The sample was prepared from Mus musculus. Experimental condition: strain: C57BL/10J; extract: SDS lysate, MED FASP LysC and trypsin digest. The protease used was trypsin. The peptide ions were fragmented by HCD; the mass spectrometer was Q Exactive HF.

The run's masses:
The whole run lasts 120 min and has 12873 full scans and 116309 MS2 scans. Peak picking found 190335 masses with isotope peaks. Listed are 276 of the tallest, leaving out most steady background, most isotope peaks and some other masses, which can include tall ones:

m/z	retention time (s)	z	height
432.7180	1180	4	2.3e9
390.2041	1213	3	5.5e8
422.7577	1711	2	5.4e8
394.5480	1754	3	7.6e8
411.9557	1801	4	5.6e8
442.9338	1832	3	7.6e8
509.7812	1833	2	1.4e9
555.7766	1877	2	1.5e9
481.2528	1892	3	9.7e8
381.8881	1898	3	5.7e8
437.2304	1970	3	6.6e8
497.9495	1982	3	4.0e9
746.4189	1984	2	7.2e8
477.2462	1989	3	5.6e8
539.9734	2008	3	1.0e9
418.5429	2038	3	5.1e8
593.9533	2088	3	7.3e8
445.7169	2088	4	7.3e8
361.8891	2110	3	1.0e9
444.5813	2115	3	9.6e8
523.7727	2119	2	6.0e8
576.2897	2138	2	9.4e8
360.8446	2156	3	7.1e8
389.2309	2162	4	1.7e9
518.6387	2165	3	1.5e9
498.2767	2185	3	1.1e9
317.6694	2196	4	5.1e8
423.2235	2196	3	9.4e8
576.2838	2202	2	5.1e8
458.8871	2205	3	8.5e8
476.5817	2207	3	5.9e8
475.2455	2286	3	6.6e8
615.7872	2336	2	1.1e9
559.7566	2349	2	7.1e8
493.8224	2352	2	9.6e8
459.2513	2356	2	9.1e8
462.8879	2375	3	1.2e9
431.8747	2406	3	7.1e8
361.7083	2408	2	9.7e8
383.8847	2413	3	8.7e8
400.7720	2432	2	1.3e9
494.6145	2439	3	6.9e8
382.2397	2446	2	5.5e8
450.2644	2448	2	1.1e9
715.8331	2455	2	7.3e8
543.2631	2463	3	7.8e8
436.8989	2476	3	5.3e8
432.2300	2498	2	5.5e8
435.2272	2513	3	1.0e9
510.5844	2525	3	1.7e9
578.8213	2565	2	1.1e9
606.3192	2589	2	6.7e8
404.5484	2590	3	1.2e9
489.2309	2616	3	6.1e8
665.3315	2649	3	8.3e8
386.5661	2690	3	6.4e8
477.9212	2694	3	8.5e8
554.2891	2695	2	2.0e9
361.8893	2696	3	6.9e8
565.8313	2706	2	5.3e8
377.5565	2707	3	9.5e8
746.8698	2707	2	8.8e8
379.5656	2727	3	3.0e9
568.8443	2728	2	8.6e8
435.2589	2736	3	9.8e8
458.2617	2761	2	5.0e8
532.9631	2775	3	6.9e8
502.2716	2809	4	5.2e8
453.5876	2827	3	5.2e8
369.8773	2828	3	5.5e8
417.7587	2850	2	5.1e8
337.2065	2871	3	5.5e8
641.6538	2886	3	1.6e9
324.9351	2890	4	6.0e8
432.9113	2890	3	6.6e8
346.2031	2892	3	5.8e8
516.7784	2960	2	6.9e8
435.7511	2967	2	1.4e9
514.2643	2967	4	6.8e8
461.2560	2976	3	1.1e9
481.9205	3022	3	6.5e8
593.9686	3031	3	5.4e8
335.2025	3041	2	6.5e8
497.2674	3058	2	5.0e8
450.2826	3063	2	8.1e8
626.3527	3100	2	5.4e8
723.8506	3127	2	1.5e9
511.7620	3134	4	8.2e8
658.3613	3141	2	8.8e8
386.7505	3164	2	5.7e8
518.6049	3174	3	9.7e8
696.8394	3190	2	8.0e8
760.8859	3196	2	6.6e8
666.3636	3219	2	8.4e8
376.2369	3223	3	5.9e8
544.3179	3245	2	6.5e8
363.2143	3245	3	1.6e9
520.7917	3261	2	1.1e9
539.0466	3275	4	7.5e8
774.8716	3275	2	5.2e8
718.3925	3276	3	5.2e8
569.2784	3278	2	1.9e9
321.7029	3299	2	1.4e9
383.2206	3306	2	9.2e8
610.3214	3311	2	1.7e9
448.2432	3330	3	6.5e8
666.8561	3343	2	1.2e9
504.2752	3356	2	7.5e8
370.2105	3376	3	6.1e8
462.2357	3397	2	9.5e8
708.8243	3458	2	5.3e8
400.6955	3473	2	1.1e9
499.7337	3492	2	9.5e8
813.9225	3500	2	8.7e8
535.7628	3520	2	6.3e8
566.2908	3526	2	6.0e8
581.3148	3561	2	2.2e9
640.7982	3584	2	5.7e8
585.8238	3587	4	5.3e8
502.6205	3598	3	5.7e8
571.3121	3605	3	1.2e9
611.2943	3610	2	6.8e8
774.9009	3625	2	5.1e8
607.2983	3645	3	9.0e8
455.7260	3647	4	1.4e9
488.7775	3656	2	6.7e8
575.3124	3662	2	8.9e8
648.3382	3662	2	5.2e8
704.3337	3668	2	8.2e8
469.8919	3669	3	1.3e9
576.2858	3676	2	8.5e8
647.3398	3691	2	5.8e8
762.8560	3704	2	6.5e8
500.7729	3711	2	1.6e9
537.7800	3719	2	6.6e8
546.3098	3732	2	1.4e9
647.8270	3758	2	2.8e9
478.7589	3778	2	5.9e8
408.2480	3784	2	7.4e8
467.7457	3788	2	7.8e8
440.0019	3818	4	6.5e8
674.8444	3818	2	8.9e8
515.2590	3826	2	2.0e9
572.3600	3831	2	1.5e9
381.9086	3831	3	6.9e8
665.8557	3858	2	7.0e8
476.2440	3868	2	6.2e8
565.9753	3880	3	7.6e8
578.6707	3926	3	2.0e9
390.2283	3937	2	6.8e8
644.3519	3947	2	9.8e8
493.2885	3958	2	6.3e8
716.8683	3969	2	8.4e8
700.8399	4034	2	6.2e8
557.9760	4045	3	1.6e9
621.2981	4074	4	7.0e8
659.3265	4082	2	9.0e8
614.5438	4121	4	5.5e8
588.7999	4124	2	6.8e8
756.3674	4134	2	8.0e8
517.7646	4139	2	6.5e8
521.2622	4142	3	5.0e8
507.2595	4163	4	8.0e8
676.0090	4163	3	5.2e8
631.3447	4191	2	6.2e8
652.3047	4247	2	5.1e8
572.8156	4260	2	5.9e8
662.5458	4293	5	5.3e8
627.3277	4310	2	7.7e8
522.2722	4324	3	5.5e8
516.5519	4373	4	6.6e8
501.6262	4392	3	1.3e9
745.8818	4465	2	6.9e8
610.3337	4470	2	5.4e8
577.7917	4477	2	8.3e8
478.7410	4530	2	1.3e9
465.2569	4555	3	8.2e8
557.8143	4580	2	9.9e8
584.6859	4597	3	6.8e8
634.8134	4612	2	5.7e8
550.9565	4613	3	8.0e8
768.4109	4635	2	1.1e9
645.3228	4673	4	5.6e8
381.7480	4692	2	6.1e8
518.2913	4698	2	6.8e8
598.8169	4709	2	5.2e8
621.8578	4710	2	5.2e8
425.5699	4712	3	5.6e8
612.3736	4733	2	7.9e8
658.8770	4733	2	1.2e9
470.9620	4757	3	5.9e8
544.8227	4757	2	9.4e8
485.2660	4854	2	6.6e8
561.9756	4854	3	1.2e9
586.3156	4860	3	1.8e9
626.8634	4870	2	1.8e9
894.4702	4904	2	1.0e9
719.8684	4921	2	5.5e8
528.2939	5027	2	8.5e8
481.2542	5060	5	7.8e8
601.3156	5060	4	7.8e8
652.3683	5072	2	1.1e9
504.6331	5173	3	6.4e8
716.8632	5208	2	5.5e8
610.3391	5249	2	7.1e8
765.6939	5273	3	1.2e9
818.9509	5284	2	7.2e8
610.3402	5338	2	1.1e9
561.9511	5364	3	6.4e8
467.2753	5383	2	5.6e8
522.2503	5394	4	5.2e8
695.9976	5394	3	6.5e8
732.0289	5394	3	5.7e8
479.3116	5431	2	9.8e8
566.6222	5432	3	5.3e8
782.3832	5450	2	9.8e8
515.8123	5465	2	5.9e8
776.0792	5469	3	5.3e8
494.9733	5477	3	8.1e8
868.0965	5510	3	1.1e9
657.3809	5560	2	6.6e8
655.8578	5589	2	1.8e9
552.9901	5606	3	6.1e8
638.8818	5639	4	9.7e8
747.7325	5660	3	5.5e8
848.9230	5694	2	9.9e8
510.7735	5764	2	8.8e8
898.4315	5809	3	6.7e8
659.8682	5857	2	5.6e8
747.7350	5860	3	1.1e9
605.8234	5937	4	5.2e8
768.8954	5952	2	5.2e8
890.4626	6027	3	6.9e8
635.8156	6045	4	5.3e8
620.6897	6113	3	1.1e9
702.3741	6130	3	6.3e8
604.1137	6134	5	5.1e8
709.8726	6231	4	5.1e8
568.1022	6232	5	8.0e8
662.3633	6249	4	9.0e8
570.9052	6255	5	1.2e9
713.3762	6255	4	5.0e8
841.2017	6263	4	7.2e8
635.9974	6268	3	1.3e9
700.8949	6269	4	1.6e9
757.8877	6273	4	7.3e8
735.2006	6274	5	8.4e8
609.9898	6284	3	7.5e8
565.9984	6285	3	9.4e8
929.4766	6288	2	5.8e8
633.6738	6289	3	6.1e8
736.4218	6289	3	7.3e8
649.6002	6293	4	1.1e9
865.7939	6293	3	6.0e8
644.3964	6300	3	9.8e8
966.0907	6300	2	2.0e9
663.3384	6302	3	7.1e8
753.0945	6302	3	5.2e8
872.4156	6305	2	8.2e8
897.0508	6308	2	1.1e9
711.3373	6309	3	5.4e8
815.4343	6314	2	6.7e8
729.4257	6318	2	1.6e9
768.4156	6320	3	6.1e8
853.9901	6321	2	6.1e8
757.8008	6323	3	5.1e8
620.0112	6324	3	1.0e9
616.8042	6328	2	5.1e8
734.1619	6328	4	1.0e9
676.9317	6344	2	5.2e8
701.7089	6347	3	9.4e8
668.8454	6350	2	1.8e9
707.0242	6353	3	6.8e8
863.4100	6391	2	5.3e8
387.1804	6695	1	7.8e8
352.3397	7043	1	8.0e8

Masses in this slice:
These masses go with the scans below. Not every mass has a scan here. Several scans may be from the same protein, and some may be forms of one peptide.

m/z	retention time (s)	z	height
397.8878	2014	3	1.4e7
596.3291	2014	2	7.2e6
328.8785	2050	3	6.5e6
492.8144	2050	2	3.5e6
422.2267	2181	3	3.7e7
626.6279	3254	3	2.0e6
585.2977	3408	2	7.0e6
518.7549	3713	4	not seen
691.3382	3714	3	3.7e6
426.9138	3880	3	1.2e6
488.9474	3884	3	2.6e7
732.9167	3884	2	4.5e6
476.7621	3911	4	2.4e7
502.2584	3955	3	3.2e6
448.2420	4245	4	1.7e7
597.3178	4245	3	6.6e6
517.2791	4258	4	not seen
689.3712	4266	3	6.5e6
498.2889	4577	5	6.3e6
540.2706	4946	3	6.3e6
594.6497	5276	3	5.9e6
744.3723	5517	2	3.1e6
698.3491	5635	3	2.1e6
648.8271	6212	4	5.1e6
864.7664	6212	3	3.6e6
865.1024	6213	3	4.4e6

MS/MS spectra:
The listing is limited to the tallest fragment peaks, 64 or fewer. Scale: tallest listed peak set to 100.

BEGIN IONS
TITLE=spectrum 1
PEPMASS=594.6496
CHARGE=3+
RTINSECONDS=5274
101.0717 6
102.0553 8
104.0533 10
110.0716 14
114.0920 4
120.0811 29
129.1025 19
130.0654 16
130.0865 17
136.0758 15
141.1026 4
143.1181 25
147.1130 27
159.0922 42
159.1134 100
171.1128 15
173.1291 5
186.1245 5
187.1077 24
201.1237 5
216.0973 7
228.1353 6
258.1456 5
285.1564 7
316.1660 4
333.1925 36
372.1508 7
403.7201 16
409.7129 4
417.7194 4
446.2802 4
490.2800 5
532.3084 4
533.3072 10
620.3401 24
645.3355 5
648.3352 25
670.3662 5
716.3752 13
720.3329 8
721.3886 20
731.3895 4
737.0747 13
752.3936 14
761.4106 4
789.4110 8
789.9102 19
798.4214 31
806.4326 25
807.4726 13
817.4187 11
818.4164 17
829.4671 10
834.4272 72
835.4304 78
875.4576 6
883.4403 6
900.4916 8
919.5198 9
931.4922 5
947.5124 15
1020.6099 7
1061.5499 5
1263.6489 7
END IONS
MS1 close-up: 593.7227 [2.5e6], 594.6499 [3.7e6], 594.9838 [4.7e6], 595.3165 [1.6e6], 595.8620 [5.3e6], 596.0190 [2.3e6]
Assignment: SVFRTGWINTSSIWK (confident, 99%)
From: Isoleucine--tRNA ligase, mitochondrial (Iars2, Q8BIJ6)
Peak identities:
159.11: a2
835.43: y7
834.43: b7
159.09: imm W
333.19: y2
798.42: y13++
120.08: imm F
147.11: y1
806.43: a7
620.34: y5
187.11: b2
721.39: y6
129.10: y1-H2O
789.91: y13-NH3++
818.42: b14++
130.09: y1-NH3
947.51: b8
716.38: b13-H2O++
817.42: y7-H2O
533.31: y4
919.52: a8
789.41: y13-H2O++
216.10: internal NT
228.14: internal IN
173.13: internal SI-CO
1061.55: b9
490.28: b4
201.12: internal SI
931.49: y8-NH3
316.17: b3-H2O
446.28: y3
417.72: b7++

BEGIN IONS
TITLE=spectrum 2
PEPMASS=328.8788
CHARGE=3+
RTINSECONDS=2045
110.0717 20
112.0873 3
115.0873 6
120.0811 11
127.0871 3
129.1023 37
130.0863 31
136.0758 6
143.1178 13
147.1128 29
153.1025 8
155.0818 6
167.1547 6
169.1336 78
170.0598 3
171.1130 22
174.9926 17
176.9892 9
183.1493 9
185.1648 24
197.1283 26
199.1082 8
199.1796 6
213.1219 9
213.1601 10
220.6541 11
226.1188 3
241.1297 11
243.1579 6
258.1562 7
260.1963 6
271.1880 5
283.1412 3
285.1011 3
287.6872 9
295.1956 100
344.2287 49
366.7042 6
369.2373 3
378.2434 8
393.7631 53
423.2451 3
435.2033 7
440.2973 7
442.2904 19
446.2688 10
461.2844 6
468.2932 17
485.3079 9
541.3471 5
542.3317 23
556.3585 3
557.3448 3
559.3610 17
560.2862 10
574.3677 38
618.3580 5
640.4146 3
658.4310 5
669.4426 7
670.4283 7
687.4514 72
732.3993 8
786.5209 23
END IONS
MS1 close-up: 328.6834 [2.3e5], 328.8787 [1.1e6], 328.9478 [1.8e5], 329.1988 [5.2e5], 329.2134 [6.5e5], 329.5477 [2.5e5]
Assignment: TPVLIRASK (confident, 99%)
From: Isoleucine--tRNA ligase, mitochondrial (Iars2, Q8BIJ6)
Peak identities:
295.20: y8+++
687.45: y6
393.76: y7++
344.23: y6++
574.37: y5
129.10: y1-H2O
130.09: y1-NH3
147.11: y1
786.52: y7
171.11: a2
442.29: y8++
287.69: y5++
199.11: b2
669.44: y6-H2O
670.43: y6-NH3
461.28: y4
557.34: y5-NH3
112.09: imm R-NH3
556.36: y5-H2O

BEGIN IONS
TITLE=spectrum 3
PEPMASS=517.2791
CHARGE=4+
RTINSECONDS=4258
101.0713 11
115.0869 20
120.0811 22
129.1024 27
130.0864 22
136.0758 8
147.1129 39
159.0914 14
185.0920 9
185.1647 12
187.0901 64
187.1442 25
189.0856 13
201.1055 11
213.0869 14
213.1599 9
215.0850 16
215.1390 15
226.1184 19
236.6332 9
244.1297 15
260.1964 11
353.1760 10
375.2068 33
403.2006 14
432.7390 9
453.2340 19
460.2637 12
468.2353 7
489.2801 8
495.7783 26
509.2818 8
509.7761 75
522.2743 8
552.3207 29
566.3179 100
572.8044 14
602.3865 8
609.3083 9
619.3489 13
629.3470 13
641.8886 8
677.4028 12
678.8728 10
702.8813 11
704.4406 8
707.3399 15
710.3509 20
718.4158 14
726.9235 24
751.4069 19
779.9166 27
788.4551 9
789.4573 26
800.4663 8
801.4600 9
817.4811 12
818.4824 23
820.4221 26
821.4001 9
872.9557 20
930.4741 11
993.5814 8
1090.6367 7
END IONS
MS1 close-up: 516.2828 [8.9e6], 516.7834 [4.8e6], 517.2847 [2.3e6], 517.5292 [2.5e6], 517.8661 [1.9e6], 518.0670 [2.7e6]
Assignment: GGRYRDTVLLPQTSFPMK (confident, 99%)
From: Isoleucine--tRNA ligase, mitochondrial (Iars2, Q8BIJ6)
Peak identities:
566.32: b10++
509.78: b9++
147.11: y1
375.21: y3
129.10: y1-H2O
130.09: y1-NH3
120.08: imm F
710.35: y6
453.23: b8++
572.80: y10-NH3++
101.07: imm Q
678.87: b12++
353.18: b6++
609.31: y5
522.27: y4
136.08: imm Y
468.24: y8++

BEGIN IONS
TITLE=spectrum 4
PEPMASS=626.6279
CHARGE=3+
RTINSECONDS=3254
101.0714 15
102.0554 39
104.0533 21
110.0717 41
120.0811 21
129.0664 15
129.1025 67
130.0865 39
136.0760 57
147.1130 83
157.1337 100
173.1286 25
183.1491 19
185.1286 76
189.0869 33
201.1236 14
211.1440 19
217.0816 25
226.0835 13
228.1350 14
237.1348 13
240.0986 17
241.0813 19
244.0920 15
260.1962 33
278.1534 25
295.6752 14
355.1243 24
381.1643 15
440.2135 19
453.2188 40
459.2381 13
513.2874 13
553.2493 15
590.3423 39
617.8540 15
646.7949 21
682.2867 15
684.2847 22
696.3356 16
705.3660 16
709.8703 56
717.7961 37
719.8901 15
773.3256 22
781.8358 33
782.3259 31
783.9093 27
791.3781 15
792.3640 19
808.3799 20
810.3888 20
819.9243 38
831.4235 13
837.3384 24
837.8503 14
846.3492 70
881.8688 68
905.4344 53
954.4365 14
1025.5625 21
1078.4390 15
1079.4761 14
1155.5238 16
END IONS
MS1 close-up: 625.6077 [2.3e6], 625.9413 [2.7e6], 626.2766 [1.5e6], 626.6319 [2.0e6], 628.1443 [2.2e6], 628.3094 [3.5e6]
Assignment: EENIVHSYPCDWRTK with an M+1 precursor (confident, 99%)
From: Isoleucine--tRNA ligase, mitochondrial (Iars2, Q8BIJ6)
Peak identities:
147.11: y1
129.10: y1-H2O
136.08: imm Y
905.43: y7
110.07: imm H
453.22: y7++
130.09: y1-NH3
102.06: a1
590.34: y4
355.12: b3-H2O
646.79: y10++
808.38: y6
792.36: b7-NH3
241.08: b2-H2O
705.37: y5
1155.52: y9
696.34: y11++
791.38: b7-H2O
954.44: b8-H2O
295.68: y4++

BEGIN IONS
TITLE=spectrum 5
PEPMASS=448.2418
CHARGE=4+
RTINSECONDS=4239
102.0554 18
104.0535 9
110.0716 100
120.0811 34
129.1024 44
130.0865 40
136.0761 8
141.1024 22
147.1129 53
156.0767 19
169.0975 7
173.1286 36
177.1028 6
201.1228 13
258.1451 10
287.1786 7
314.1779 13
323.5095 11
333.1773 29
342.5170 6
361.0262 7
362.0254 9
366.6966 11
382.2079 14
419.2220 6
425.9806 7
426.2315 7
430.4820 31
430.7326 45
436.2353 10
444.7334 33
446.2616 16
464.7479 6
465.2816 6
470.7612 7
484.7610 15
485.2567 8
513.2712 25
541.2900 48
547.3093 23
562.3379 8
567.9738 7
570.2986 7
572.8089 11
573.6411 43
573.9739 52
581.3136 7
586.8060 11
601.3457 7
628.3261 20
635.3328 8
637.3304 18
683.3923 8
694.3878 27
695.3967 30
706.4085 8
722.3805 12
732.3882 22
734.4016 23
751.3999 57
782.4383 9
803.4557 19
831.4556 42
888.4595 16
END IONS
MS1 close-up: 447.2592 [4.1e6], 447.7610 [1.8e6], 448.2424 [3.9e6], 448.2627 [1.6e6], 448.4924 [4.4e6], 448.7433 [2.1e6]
Assignment: APFRTVMVHGFTLGEK (confident, 99%)
From: Isoleucine--tRNA ligase, mitochondrial (Iars2, Q8BIJ6)
Peak identities:
110.07: imm H
751.40: y7
147.11: y1
573.97: y15+++ 13C
541.29: y14+++
430.73: y15++++ 13C
129.10: y1-H2O
573.64: y15+++
130.09: y1-NH3
173.13: internal TV-CO
120.08: imm F
444.73: y8++
430.48: y15++++
333.18: y3
547.31: y5
732.39: internal PFRTVM
141.10: a2
102.06: imm E
446.26: y4
888.46: y8
201.12: internal TV
258.15: y2-H2O
104.05: imm M
601.35: internal PFRTV
169.10: b2

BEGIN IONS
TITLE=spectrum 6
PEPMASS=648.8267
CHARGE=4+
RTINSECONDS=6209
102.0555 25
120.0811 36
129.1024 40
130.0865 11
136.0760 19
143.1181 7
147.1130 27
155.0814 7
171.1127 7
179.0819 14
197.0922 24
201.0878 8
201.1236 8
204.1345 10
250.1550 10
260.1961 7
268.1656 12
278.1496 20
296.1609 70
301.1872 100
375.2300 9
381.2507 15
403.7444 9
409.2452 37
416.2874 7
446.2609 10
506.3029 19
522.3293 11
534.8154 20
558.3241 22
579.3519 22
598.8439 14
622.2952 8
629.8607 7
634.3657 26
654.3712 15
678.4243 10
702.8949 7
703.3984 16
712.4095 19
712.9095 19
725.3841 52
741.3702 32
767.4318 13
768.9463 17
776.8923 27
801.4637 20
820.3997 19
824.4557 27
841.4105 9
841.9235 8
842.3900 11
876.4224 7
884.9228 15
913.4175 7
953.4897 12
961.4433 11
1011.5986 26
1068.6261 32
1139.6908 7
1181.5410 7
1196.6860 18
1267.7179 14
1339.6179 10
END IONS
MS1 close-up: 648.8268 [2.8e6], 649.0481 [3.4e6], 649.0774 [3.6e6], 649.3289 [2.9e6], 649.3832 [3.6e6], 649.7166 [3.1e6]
Assignment: KPGLEEAVESACAMRDSFLGSIPGK (fairly confident, 90%)
From: Isoleucine--tRNA ligase, mitochondrial (Iars2, Q8BIJ6)
Peak identities:
301.19: y3
725.38: b7
129.10: y1-H2O
120.08: imm F
741.37: y14++
824.46: b8
147.11: y1
776.89: y15++
102.06: imm E
558.32: y6
820.40: y16++
884.92: y17++
268.17: internal PGL
953.49: b9
961.44: b18++
130.09: y1-NH3
204.13: y2

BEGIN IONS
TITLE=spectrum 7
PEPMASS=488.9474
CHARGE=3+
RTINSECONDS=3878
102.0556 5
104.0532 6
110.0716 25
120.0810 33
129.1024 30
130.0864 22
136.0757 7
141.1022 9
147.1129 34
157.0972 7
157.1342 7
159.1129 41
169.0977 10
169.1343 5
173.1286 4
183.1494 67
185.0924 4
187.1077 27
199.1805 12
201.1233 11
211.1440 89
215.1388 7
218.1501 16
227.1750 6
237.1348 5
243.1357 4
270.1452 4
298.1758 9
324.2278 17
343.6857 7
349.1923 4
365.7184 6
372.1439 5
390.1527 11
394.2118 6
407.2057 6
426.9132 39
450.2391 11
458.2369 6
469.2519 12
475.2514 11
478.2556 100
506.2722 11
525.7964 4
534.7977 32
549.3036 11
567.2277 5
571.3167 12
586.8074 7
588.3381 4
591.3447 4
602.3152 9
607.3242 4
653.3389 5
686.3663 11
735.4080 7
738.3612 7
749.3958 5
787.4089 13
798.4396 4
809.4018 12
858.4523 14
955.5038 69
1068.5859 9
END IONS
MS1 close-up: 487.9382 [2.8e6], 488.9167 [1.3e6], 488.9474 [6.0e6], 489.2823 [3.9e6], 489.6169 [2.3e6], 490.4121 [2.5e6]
Assignment: VSPLLPATHVTMAK (confident, 99%)
From: Isoleucine--tRNA ligase, mitochondrial (Iars2, Q8BIJ6)
Peak identities:
478.26: y9++
211.14: internal PL
955.50: y9
183.15: internal PL-CO
159.11: a2
426.91: y12+++
147.11: y1
534.80: y10++
129.10: y1-H2O
187.11: b2
110.07: imm H
130.09: y1-NH3
324.23: internal PLL
218.15: y2
858.45: y8
787.41: y7
199.18: internal LL-CO
469.25: y9-H2O++
450.24: y4
686.37: y6
549.30: y5
201.12: y2-NH3
506.27: internal PATHV
169.10: b2-H2O
298.18: internal SPL
1068.59: y10
343.69: y6++
157.10: internal SP-CO
227.18: internal LL
104.05: imm M
407.21: internal PATH
394.21: y7++
237.13: internal HV
185.09: internal SP
591.34: y11++
525.80: y10-H2O++
349.19: y3
270.15: internal PAT
607.32: internal PATHVT

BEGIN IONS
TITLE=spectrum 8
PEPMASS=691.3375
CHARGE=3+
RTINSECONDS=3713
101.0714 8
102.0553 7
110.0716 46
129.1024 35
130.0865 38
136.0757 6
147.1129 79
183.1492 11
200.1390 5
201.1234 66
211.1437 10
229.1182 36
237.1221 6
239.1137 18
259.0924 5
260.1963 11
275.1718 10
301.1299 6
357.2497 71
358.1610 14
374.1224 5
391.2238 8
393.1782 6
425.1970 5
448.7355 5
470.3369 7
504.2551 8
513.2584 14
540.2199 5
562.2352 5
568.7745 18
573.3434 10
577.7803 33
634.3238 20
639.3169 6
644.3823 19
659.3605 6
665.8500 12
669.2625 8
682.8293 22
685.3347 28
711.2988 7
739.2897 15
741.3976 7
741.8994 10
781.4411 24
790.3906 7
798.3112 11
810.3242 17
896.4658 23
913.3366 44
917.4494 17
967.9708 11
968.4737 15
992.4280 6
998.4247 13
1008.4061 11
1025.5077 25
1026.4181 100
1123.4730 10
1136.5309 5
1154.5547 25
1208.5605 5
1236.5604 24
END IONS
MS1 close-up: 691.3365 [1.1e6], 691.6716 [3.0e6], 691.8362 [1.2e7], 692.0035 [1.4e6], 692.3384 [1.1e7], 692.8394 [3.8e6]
Assignment: HTSETADALCPRCAEVIGAK (fairly confident, 90%)
From: Isoleucine--tRNA ligase, mitochondrial (Iars2, Q8BIJ6)
Peak identities:
147.11: y1
201.12: y2-NH3
110.07: imm H
130.09: y1-NH3
129.10: y1-H2O
685.33: precursor-H2O+++
239.11: b2
917.45: y18++
968.47: y19++ 13C
665.85: y13++
967.97: y19++
275.17: y3
102.06: imm E
200.14: y2-H2O
Further peaks fit a co-eluting peptide: DLEEDHACIPIK, charge 2, m/z 691.84; its peaks: b2 229.12, y2 260.20, y3 357.25, b3 358.16, y4 470.34, y5 573.34, y6 644.38, b6 739.29, y7 781.44, b7 810.32, y8 896.47, b8 913.34, y9 1025.51, b9 1026.42, b10 1123.47, y10 1154.55, b11 1236.56

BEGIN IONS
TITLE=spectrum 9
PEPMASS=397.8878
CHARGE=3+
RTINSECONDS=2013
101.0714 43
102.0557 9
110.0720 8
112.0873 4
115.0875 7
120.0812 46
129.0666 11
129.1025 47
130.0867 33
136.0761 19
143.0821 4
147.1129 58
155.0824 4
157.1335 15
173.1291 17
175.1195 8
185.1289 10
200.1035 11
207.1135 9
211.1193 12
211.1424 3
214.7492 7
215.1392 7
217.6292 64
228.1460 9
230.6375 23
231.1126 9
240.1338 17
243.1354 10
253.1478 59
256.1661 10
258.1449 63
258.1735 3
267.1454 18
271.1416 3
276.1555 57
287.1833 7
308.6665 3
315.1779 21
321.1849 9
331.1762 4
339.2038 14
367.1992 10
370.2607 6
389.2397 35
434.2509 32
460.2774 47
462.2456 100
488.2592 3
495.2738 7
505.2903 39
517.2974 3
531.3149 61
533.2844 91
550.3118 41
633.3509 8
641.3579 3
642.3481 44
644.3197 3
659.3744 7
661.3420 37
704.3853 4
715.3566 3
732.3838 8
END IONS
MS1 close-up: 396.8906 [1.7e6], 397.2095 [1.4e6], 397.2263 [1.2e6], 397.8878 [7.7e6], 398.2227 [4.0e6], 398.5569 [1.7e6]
Assignment: ARSFAQAAIEK (confident, 99%)
From: Isoleucine--tRNA ligase, mitochondrial (Iars2, Q8BIJ6)
Peak identities:
462.25: b4
533.28: b5
258.14: y2-H2O
531.31: y5
147.11: y1
276.16: y2
460.28: y4
129.10: y1-H2O
120.08: imm F
642.35: y6-NH3
101.07: imm Q
505.29: a5
661.34: b6
389.24: y3
130.09: y1-NH3
434.25: a4
315.18: b3
267.15: b5++
157.13: internal AI-CO
211.12: b2-NH3
200.10: internal AQ
243.14: internal IE
185.13: internal AI
256.17: internal AAI
228.15: b2
102.06: imm E
321.18: y6-H2O++
732.38: b7
633.35: a6
659.37: y6
215.14: internal IE-CO
287.18: a3
115.09: internal AA-CO
704.39: a7
143.08: internal AA
331.18: b6++
112.09: imm R-NH3
715.36: b7-NH3
641.36: y6-H2O
644.32: b6-NH3
271.14: internal AQA

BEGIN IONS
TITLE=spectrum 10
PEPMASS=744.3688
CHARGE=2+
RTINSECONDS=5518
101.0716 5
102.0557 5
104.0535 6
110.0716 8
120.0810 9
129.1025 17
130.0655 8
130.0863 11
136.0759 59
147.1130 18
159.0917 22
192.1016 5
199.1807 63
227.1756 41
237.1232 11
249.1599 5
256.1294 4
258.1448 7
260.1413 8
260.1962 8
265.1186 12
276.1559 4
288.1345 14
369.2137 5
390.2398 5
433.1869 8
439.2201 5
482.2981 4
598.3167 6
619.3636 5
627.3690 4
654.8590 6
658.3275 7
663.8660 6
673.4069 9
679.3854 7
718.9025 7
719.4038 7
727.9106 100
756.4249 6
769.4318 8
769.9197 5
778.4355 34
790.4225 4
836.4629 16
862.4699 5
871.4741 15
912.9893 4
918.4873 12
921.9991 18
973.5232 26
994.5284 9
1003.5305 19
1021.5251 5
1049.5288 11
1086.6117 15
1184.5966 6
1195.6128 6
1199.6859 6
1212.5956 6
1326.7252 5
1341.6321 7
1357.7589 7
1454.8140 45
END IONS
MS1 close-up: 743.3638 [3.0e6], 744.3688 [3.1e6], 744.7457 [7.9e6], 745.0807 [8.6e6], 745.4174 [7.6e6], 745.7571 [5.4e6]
Assignment: [Gln->pyro-Glu]-QLRVFYQMYEK (fairly confident, 90%)
From: Isoleucine--tRNA ligase, mitochondrial (Iars2, Q8BIJ6)
Peak identities:
136.08: imm Y
147.11: y1
129.10: y1-H2O
918.49: b7
130.09: y1-NH3
1049.53: b8
120.08: imm F
258.14: y2-H2O
1341.63: b10
104.05: imm M
1212.60: b9
1184.60: a9
101.07: imm Q
102.06: imm E
1021.53: a8
439.22: y3
627.37: b5
276.16: y2
790.42: b6
Further peaks fit a co-eluting peptide: ILYTWTPGTLLHYGRAELK, charge 3, m/z 744.75; its peaks: b2 227.18, y2 260.20, b3 390.24, y7 836.46, y8 973.52, y9 1086.61, y10 1199.69, y12 1357.76, y13 1454.81

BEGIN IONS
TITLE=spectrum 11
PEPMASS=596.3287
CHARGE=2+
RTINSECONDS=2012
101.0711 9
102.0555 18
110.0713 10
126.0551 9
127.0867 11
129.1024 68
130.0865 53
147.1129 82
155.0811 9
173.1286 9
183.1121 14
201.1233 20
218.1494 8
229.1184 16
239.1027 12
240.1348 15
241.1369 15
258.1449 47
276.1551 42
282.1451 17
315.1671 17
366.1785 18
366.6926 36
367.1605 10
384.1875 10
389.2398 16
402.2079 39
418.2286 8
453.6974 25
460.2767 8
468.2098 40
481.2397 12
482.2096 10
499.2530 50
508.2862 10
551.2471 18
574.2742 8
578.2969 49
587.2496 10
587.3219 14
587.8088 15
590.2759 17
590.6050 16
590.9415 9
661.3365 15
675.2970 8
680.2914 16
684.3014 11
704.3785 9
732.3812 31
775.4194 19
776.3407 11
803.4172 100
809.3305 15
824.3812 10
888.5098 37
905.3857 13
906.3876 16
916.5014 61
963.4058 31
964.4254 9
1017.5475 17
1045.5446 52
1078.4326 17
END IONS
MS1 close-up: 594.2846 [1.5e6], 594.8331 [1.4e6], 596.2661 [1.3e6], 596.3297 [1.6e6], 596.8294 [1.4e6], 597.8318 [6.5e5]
Same neutral mass as scan 9, at another charge and at about the same time. Shared peaks include that scan's b6, b7, y1, y2, y3 and y4.
Assignment: ARSFAQAAIEK (confident, 99%)
From: Isoleucine--tRNA ligase, mitochondrial (Iars2, Q8BIJ6)
Peak identities:
803.42: b8
147.11: y1
129.10: y1-H2O
916.50: b9
130.09: y1-NH3
1045.54: b10
258.14: y2-H2O
276.16: y2
402.21: b8++
888.51: a9
366.69: b7++
732.38: b7
775.42: a8
102.06: imm E
1017.55: a10
389.24: y3
661.34: b6
587.81: precursor-NH3++
587.32: precursor-H2O++
101.07: imm Q
460.28: y4

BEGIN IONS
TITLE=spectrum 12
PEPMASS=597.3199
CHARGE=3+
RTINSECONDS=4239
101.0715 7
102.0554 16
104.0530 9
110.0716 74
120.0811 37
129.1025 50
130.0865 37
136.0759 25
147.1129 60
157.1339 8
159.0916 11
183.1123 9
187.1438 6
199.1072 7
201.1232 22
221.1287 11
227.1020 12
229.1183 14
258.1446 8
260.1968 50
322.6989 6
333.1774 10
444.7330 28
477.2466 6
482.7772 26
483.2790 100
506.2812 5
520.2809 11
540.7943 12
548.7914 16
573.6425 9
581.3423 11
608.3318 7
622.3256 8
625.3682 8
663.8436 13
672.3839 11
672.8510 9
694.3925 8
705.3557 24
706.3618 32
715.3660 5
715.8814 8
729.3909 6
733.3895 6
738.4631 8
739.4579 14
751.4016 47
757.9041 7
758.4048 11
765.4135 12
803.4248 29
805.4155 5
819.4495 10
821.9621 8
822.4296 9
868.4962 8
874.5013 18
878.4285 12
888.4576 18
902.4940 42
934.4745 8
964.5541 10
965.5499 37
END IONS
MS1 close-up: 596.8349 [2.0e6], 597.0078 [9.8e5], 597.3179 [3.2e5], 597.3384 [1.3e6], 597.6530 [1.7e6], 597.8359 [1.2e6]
Same neutral mass as scan 5, at another charge and at about the same time. The peaks in common include scan 5's y1, y3, y7, y8, y8++ and y15+++.
Assignment: APFRTVMVHGFTLGEK (confident, 99%)
From: Isoleucine--tRNA ligase, mitochondrial (Iars2, Q8BIJ6)
Peak identities:
110.07: imm H
147.11: y1
129.10: y1-H2O
751.40: y7
902.49: b8
130.09: y1-NH3
120.08: imm F
803.42: b7
444.73: y8++
201.12: internal TV
874.50: a8
888.46: y8
102.06: imm E
548.79: b10++
663.84: b12-H2O++
758.40: b14++ 13C
672.38: b6
520.28: b9++
333.18: y3
672.85: b12++
183.11: internal TV-H2O
822.43: b15++
104.05: imm M
573.64: y15+++
622.33: b11++
258.14: y2-H2O
757.90: b14++
729.39: b13++
733.39: y7-H2O

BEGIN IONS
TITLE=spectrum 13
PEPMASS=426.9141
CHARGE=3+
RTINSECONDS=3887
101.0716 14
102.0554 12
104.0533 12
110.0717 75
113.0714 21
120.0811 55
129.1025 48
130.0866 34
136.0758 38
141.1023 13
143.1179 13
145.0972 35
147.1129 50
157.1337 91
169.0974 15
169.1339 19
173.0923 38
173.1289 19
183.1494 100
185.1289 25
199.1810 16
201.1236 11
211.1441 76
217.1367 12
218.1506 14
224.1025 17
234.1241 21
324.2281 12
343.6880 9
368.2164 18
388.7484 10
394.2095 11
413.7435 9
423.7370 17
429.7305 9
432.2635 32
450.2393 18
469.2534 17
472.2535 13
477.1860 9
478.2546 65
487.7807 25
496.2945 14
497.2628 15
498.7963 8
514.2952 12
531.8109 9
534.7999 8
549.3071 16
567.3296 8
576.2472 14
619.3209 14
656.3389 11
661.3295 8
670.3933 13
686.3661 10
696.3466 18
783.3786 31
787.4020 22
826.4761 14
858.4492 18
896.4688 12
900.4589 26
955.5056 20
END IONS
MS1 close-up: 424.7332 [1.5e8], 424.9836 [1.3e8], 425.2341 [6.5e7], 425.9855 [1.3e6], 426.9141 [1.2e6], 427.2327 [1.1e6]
Compared with scan 7, the neutral mass is about 186.10 Da lighter. The peaks in common include that scan's y5, y6, y6++, y7++, y8, y9, y9++ and y10++.
Assignment: PLLPATHVTMAK (confident, 99%)
From: Isoleucine--tRNA ligase, mitochondrial (Iars2, Q8BIJ6)
Peak identities:
183.15: a2
211.14: b2
110.07: imm H
478.25: y9++
147.11: y1
129.10: y1-H2O
173.09: internal AT
145.10: internal AT-CO
130.09: y1-NH3
955.51: y9
858.45: y8
450.24: y4
469.25: y9-H2O++
549.31: y5
169.10: internal PA
218.15: y2
141.10: internal PA-CO
104.05: imm M
324.23: b3
394.21: y7++
201.12: y2-NH3
686.37: y6
429.73: y8++
343.69: y6++
534.80: y10++

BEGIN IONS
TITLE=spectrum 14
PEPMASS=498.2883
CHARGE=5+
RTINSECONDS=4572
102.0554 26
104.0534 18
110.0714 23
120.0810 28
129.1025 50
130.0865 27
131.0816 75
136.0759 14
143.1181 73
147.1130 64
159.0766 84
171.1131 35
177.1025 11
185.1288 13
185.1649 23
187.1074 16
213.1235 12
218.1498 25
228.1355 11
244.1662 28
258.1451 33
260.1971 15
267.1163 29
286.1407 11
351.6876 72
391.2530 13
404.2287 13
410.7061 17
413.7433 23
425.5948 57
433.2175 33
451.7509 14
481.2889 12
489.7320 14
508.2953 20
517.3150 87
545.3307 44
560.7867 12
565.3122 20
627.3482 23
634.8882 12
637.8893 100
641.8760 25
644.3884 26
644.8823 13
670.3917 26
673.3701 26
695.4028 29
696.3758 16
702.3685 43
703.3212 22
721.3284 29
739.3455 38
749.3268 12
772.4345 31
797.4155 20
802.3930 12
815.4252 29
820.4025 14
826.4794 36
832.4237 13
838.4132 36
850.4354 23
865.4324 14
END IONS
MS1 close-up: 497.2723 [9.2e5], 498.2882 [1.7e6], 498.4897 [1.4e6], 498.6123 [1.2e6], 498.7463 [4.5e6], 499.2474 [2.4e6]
Assignment: VRELESTIAVDPGNRGIGHLLLK (fairly confident, 90%)
From: D-glutamate cyclase, mitochondrial (Dglucy, Q8BH86)
Peak identities:
637.89: y12++
147.11: y1
425.59: y12+++
129.10: y1-H2O
695.40: y13++
815.43: b7
120.08: b2-NH3++
130.09: y1-NH3
102.06: imm E
110.07: imm H
627.35: b5
797.42: b7-H2O
260.20: y2
228.14: internal GIG
286.14: internal AVD

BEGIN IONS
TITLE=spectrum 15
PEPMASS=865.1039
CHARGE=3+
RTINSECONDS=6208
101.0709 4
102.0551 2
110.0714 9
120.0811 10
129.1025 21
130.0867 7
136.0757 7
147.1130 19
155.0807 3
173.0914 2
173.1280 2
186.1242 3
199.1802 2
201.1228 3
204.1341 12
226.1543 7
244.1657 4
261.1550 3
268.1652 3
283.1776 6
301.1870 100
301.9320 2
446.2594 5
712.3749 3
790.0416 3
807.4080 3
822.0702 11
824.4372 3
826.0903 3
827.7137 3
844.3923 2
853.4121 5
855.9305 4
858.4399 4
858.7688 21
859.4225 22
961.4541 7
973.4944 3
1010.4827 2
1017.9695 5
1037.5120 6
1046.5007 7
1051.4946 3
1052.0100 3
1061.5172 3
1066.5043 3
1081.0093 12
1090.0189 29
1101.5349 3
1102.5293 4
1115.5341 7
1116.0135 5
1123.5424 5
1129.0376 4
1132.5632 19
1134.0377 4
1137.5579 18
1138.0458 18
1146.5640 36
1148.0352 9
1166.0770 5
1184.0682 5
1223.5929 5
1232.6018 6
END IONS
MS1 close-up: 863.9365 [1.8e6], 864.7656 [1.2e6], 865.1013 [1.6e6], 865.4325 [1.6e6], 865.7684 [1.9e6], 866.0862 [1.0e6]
Assignment: KPGLEEAVESACAMRDSFLGSIPGK with an M+1 precursor (confident, 99%)
From: Isoleucine--tRNA ligase, mitochondrial (Iars2, Q8BIJ6)
Peak identities:
301.19: y3
1146.56: b22++
1090.02: b21++
858.77: precursor-H2O+++
129.10: y1-H2O
147.11: y1
1138.05: b22-NH3++
1137.56: b22-H2O++
204.13: y2
1081.01: b21-H2O++
822.07: y24+++
120.08: imm F
1046.50: b20++
226.15: b2
130.09: y1-NH3
961.45: b18++
1232.60: y24++
283.18: b3
1223.59: b24++
1017.97: b19++
1184.07: y23++
824.44: b8
155.08: internal PG
268.17: internal PGL
201.12: internal SI
186.12: y2-H2O
102.06: imm E
173.13: internal SI-CO
844.39: b16++

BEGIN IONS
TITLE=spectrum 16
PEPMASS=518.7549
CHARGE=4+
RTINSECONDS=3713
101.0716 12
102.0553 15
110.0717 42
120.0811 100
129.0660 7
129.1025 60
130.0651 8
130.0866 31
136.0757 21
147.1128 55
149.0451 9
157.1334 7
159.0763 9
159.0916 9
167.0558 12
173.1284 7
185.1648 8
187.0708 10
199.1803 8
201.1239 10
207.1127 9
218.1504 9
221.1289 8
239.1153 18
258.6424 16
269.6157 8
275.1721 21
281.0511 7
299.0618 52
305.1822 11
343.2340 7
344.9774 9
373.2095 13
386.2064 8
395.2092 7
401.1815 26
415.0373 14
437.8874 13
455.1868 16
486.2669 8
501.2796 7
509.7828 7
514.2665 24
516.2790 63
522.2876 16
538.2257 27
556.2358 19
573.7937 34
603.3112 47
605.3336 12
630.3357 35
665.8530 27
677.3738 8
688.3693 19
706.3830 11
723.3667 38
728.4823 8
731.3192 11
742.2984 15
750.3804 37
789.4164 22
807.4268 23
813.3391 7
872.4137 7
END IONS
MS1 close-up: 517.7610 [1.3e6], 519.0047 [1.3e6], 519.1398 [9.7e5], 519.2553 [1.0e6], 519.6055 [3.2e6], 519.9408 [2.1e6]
Same neutral mass as scan 8, in a different charge state and at about the same time. Shared peaks include scan 8's b2, y1, y3 and y13++.
Assignment: HTSETADALCPRCAEVIGAK (confident, 99%)
From: Isoleucine--tRNA ligase, mitochondrial (Iars2, Q8BIJ6)
Peak identities:
129.10: y1-H2O
147.11: y1
110.07: imm H
723.37: y14++
630.34: y12++
573.79: y11++
130.09: y1-NH3
665.85: y13++
538.23: b5-H2O
275.17: y3
556.24: b5
239.12: b2
522.29: y10++
455.19: b4
102.06: imm E
742.30: b7
201.12: y2-NH3
218.15: y2
269.62: b5-H2O++
813.34: b8

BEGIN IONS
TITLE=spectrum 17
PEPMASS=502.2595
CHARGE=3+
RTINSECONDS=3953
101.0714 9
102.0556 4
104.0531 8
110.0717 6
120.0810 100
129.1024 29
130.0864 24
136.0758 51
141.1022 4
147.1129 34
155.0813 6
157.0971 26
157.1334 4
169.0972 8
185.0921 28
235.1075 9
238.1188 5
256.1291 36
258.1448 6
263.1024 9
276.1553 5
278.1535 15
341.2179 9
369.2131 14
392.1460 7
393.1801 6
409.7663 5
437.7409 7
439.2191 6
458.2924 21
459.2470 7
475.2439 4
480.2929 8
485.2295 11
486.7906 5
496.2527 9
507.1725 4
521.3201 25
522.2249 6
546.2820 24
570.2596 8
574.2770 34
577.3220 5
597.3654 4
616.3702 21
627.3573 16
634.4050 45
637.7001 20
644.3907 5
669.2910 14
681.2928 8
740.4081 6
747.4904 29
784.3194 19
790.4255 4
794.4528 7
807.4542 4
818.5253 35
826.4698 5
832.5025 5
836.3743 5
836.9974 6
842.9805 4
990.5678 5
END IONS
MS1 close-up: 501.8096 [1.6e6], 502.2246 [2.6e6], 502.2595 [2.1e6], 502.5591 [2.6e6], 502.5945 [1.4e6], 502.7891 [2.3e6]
Against scan 10, the neutral mass is about 17.03 Da heavier. The peaks in common include that scan's y1, y2 and y3. Shifted by that mass: scan 10's b5 to 644.39, b6 to 807.45.
Assignment: QLRVFYQMYEK (confident, 99%)
From: Isoleucine--tRNA ligase, mitochondrial (Iars2, Q8BIJ6)
Peak identities:
120.08: imm F
136.08: imm Y
147.11: y1
129.10: y1-H2O
130.09: y1-NH3
627.36: b5-NH3
101.07: a1
496.25: precursor-H2O+++
681.29: y5-NH3
104.05: imm M
570.26: y4
480.29: b4-NH3
258.14: y2-H2O
439.22: y3
644.39: b5
276.16: y2
807.45: b6
102.06: imm E
790.43: b6-NH3

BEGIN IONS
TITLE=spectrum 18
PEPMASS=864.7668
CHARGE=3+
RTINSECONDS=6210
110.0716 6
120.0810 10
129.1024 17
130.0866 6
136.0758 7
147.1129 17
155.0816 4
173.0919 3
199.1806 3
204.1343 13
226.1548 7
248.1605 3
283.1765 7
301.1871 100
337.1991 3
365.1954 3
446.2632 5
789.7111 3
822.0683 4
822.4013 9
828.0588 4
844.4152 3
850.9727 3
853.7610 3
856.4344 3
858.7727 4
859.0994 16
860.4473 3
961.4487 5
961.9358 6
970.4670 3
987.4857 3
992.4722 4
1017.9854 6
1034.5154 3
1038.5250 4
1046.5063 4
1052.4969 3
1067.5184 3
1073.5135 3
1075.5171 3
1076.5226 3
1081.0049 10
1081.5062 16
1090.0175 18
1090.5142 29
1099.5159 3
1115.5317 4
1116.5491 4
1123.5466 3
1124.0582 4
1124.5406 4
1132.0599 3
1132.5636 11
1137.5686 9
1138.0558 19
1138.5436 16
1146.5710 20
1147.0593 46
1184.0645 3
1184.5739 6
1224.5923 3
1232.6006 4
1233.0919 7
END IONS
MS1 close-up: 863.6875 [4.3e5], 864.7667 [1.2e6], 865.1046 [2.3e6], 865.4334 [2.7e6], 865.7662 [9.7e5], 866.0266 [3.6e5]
Same neutral mass as scan 6, in a different charge state and at about the same time. Recurring here: scan 6's b18++, y1, y2 and y3.
Assignment: KPGLEEAVESACAMRDSFLGSIPGK (fairly confident, 90%)
From: Isoleucine--tRNA ligase, mitochondrial (Iars2, Q8BIJ6)
Peak identities:
301.19: y3
1147.06: y22-NH3++
1090.51: y21-NH3++
1146.57: b22++
1138.06: b22-NH3++
1090.02: b21++
147.11: y1
129.10: y1-H2O
859.10: precursor-NH3+++
1081.51: b21-NH3++
204.13: y2
1081.00: b21-H2O++
120.08: imm F
822.40: y24+++ 13C
1137.57: b22-H2O++
1233.09: y24++ 13C
226.15: b2
283.18: b3
130.09: y1-NH3
1184.57: y23++ 13C
1017.99: b19++
961.45: b18++
155.08: internal PG
822.07: y24+++
1046.51: b20++
1232.60: y24++
858.77: precursor-H2O+++
1184.06: y23++
789.71: y23+++
1034.52: y20++

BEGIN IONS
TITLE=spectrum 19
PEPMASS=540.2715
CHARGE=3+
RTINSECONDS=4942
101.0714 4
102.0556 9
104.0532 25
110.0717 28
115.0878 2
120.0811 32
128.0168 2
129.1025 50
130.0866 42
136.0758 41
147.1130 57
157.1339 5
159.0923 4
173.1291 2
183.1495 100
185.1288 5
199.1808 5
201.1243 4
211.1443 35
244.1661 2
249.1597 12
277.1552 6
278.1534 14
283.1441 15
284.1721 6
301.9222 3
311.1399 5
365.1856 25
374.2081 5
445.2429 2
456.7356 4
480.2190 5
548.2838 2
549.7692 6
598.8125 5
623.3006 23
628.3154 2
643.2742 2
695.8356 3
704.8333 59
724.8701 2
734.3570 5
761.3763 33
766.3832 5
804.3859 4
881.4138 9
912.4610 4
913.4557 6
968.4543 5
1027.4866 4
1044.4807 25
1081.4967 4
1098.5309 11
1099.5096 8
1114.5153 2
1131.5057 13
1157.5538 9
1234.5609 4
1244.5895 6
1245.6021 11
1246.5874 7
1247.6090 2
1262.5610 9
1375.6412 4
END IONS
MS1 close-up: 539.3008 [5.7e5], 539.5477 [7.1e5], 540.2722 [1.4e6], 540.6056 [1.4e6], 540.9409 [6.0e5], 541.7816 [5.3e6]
Assignment: PLYFADRLYDSMK (confident, 99%)
From: Annexin A2 (Anxa2, P07356)
Peak identities:
183.15: a2
704.83: y11++
147.11: y1
129.10: y1-H2O
130.09: y1-NH3
136.08: imm Y
211.14: b2
761.38: y12++
120.08: imm F
365.19: y3
104.05: imm M
623.30: y10++
283.14: internal YF-CO
278.15: y2
249.16: internal LY-CO
1098.53: y9
1245.60: y10
277.16: internal LY
549.77: y9++
311.14: internal YF
374.21: b3
1081.50: y9-NH3
456.74: y7++
912.46: y7
1027.49: y8
643.27: y5
548.28: internal DRLY

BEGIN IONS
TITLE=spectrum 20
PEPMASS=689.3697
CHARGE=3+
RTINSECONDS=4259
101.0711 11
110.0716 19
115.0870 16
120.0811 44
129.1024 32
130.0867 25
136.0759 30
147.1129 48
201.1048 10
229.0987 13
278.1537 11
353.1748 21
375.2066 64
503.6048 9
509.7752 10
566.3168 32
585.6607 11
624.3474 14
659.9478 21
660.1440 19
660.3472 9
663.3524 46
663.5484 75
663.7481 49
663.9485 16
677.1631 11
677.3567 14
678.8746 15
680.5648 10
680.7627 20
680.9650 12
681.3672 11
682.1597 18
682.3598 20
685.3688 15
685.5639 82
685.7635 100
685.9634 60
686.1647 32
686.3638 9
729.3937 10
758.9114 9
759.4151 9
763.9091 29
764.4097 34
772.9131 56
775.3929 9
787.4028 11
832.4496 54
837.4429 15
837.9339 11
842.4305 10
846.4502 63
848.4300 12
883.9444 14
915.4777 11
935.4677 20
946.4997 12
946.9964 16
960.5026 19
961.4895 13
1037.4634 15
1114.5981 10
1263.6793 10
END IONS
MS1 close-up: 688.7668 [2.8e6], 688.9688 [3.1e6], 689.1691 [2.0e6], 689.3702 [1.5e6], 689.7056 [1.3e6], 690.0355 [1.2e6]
The same neutral mass as scan 3, in a different charge state and at about the same time. The peaks in common include that scan's b6++, b9++, b10++, b12++, y1 and y3.
Assignment: GGRYRDTVLLPQTSFPMK (confident, 99%)
From: Isoleucine--tRNA ligase, mitochondrial (Iars2, Q8BIJ6)
Peak identities:
375.21: y3
846.45: b15++
772.91: b14++
147.11: y1
120.08: imm F
764.41: b14-H2O++ 13C
566.32: b10++
129.10: y1-H2O
136.08: imm Y
763.91: b14-H2O++
130.09: y1-NH3
353.17: b6++
935.47: y8
960.50: b17++
678.87: b12++
837.44: b15-H2O++
837.93: b15-NH3++
278.15: y2
101.07: imm Q
729.39: b13++
509.78: b9++
1114.60: b10-NH3

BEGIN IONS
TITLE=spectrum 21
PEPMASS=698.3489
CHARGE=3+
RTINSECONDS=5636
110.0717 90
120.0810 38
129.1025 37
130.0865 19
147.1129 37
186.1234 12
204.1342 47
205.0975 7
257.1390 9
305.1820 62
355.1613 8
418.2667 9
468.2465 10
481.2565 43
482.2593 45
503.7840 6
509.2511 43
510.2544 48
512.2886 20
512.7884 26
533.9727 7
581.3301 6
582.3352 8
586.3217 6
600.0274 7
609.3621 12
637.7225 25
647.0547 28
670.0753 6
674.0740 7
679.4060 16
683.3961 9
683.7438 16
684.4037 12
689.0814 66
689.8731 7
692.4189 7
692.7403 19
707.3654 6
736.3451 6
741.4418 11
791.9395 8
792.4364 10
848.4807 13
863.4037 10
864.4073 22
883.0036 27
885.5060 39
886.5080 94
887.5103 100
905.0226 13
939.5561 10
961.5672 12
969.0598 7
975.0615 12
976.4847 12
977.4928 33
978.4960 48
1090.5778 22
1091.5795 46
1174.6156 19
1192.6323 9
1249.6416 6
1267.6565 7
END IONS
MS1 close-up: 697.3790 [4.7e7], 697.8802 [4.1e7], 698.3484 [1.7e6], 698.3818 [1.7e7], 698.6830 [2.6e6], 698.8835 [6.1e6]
Assignment: FGTCTGILTSLEEHSEQLK (tentative, 60%) / other (tentative, 40%)
From: D-glutamate cyclase, mitochondrial (Dglucy, Q8BH86), if the peptide is right
Peak identities:
110.07: imm H
120.08: imm F
129.10: y1-H2O
147.11: y1
130.09: y1-NH3
205.10: b2
586.32: y5-H2O
707.37: y12++
736.35: b14-H2O++

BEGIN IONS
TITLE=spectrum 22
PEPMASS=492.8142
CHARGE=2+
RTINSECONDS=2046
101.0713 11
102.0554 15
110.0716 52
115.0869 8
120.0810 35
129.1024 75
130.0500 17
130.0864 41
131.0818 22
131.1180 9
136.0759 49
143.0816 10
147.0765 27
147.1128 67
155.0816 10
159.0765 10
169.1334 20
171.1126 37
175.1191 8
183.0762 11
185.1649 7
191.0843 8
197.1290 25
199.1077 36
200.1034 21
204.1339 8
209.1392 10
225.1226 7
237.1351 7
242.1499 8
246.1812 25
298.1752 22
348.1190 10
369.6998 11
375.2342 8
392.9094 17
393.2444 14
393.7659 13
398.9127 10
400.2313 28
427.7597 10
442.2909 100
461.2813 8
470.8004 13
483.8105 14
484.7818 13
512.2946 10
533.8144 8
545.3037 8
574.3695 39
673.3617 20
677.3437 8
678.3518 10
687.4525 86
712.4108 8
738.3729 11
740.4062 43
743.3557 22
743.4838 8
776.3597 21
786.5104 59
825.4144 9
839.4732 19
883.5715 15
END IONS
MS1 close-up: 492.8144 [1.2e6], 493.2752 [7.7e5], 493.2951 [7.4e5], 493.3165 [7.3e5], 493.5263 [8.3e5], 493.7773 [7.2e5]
Same neutral mass as scan 2, at another charge and at about the same time. Shared peaks include scan 2's b2, y1, y4, y5, y6, y7, y7++ and y8++.
Assignment: TPVLIRASK (confident, 99%)
From: Isoleucine--tRNA ligase, mitochondrial (Iars2, Q8BIJ6)
Peak identities:
442.29: y8++
687.45: y6
129.10: y1-H2O
147.11: y1
786.51: y7
130.09: y1-NH3
574.37: y5
171.11: a2
199.11: b2
298.18: b3
883.57: y8
393.24: b4-H2O
483.81: precursor-H2O++
393.77: y7++
461.28: y4

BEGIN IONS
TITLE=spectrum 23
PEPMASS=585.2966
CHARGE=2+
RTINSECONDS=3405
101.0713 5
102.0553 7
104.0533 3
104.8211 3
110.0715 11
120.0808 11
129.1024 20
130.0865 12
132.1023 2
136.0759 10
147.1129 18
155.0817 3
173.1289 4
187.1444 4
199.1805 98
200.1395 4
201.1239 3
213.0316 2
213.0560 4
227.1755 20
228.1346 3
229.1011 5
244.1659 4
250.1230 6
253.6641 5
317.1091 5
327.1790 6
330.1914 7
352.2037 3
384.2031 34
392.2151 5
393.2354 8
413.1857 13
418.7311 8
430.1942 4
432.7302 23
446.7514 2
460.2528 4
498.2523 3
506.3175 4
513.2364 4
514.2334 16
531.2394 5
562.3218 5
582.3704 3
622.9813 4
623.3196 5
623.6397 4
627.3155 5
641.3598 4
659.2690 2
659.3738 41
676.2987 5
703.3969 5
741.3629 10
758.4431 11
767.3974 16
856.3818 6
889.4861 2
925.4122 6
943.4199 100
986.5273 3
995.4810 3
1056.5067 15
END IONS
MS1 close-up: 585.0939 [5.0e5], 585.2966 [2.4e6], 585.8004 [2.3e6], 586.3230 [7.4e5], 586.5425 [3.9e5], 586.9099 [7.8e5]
Assignment: IISDNLTYCK (confident, 99%)
From: Nucleolar protein 58 (Nop58, Q6DFW4)
Peak identities:
943.42: y8
199.18: a2
227.18: b2
129.10: y1-H2O
147.11: y1
514.23: y4
1056.51: y9
413.19: y3
130.09: y1-NH3
136.08: imm Y
741.36: y6
856.38: y7
925.41: y8-H2O
250.12: y2
627.32: y5
317.11: internal SDN
430.19: internal ISDN
173.13: internal IS-CO
200.14: internal NL-CO
228.13: internal NL
201.12: internal IS

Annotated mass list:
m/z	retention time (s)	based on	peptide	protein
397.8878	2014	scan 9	ARSFAQAAIEK	Iars2
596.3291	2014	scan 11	ARSFAQAAIEK	Iars2
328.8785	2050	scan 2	TPVLIRASK	Iars2
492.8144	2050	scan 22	TPVLIRASK	Iars2
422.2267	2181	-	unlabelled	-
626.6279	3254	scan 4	EENIVHSYPCDWRTK with an M+1 precursor	Iars2
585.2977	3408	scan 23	IISDNLTYCK	Nop58
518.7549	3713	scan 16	HTSETADALCPRCAEVIGAK	Iars2
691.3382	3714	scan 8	HTSETADALCPRCAEVIGAK	Iars2
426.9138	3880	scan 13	PLLPATHVTMAK	Iars2
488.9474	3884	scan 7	VSPLLPATHVTMAK	Iars2
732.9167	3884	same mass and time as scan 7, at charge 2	VSPLLPATHVTMAK	Iars2
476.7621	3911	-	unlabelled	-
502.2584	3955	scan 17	QLRVFYQMYEK	Iars2
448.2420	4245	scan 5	APFRTVMVHGFTLGEK	Iars2
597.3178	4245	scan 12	APFRTVMVHGFTLGEK	Iars2
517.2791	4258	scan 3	GGRYRDTVLLPQTSFPMK	Iars2
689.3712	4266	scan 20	GGRYRDTVLLPQTSFPMK	Iars2
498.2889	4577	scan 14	VRELESTIAVDPGNRGIGHLLLK	Dglucy
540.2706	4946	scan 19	PLYFADRLYDSMK	Anxa2
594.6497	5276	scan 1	SVFRTGWINTSSIWK	Iars2
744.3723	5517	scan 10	[Gln->pyro-Glu]-QLRVFYQMYEK	Iars2
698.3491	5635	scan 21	FGTCTGILTSLEEHSEQLK (uncertain)	Dglucy, if the peptide is right
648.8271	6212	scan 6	KPGLEEAVESACAMRDSFLGSIPGK	Iars2
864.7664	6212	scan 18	KPGLEEAVESACAMRDSFLGSIPGK	Iars2
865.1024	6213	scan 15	KPGLEEAVESACAMRDSFLGSIPGK with an M+1 precursor	Iars2

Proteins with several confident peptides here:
- Scans 1, 2, 3, 4, 5, 6, 7, 8, 9, 10, 11, 12, 13, 15, 16, 17, 18, 20 and 22: 11 peptides of Isoleucine--tRNA ligase, mitochondrial (Iars2, Q8BIJ6). These scans cover residues 57-74, 184-194, 223-233, 373-386, 456-479, 646-661, 857-896 and 993-1012 of its 1012 residues.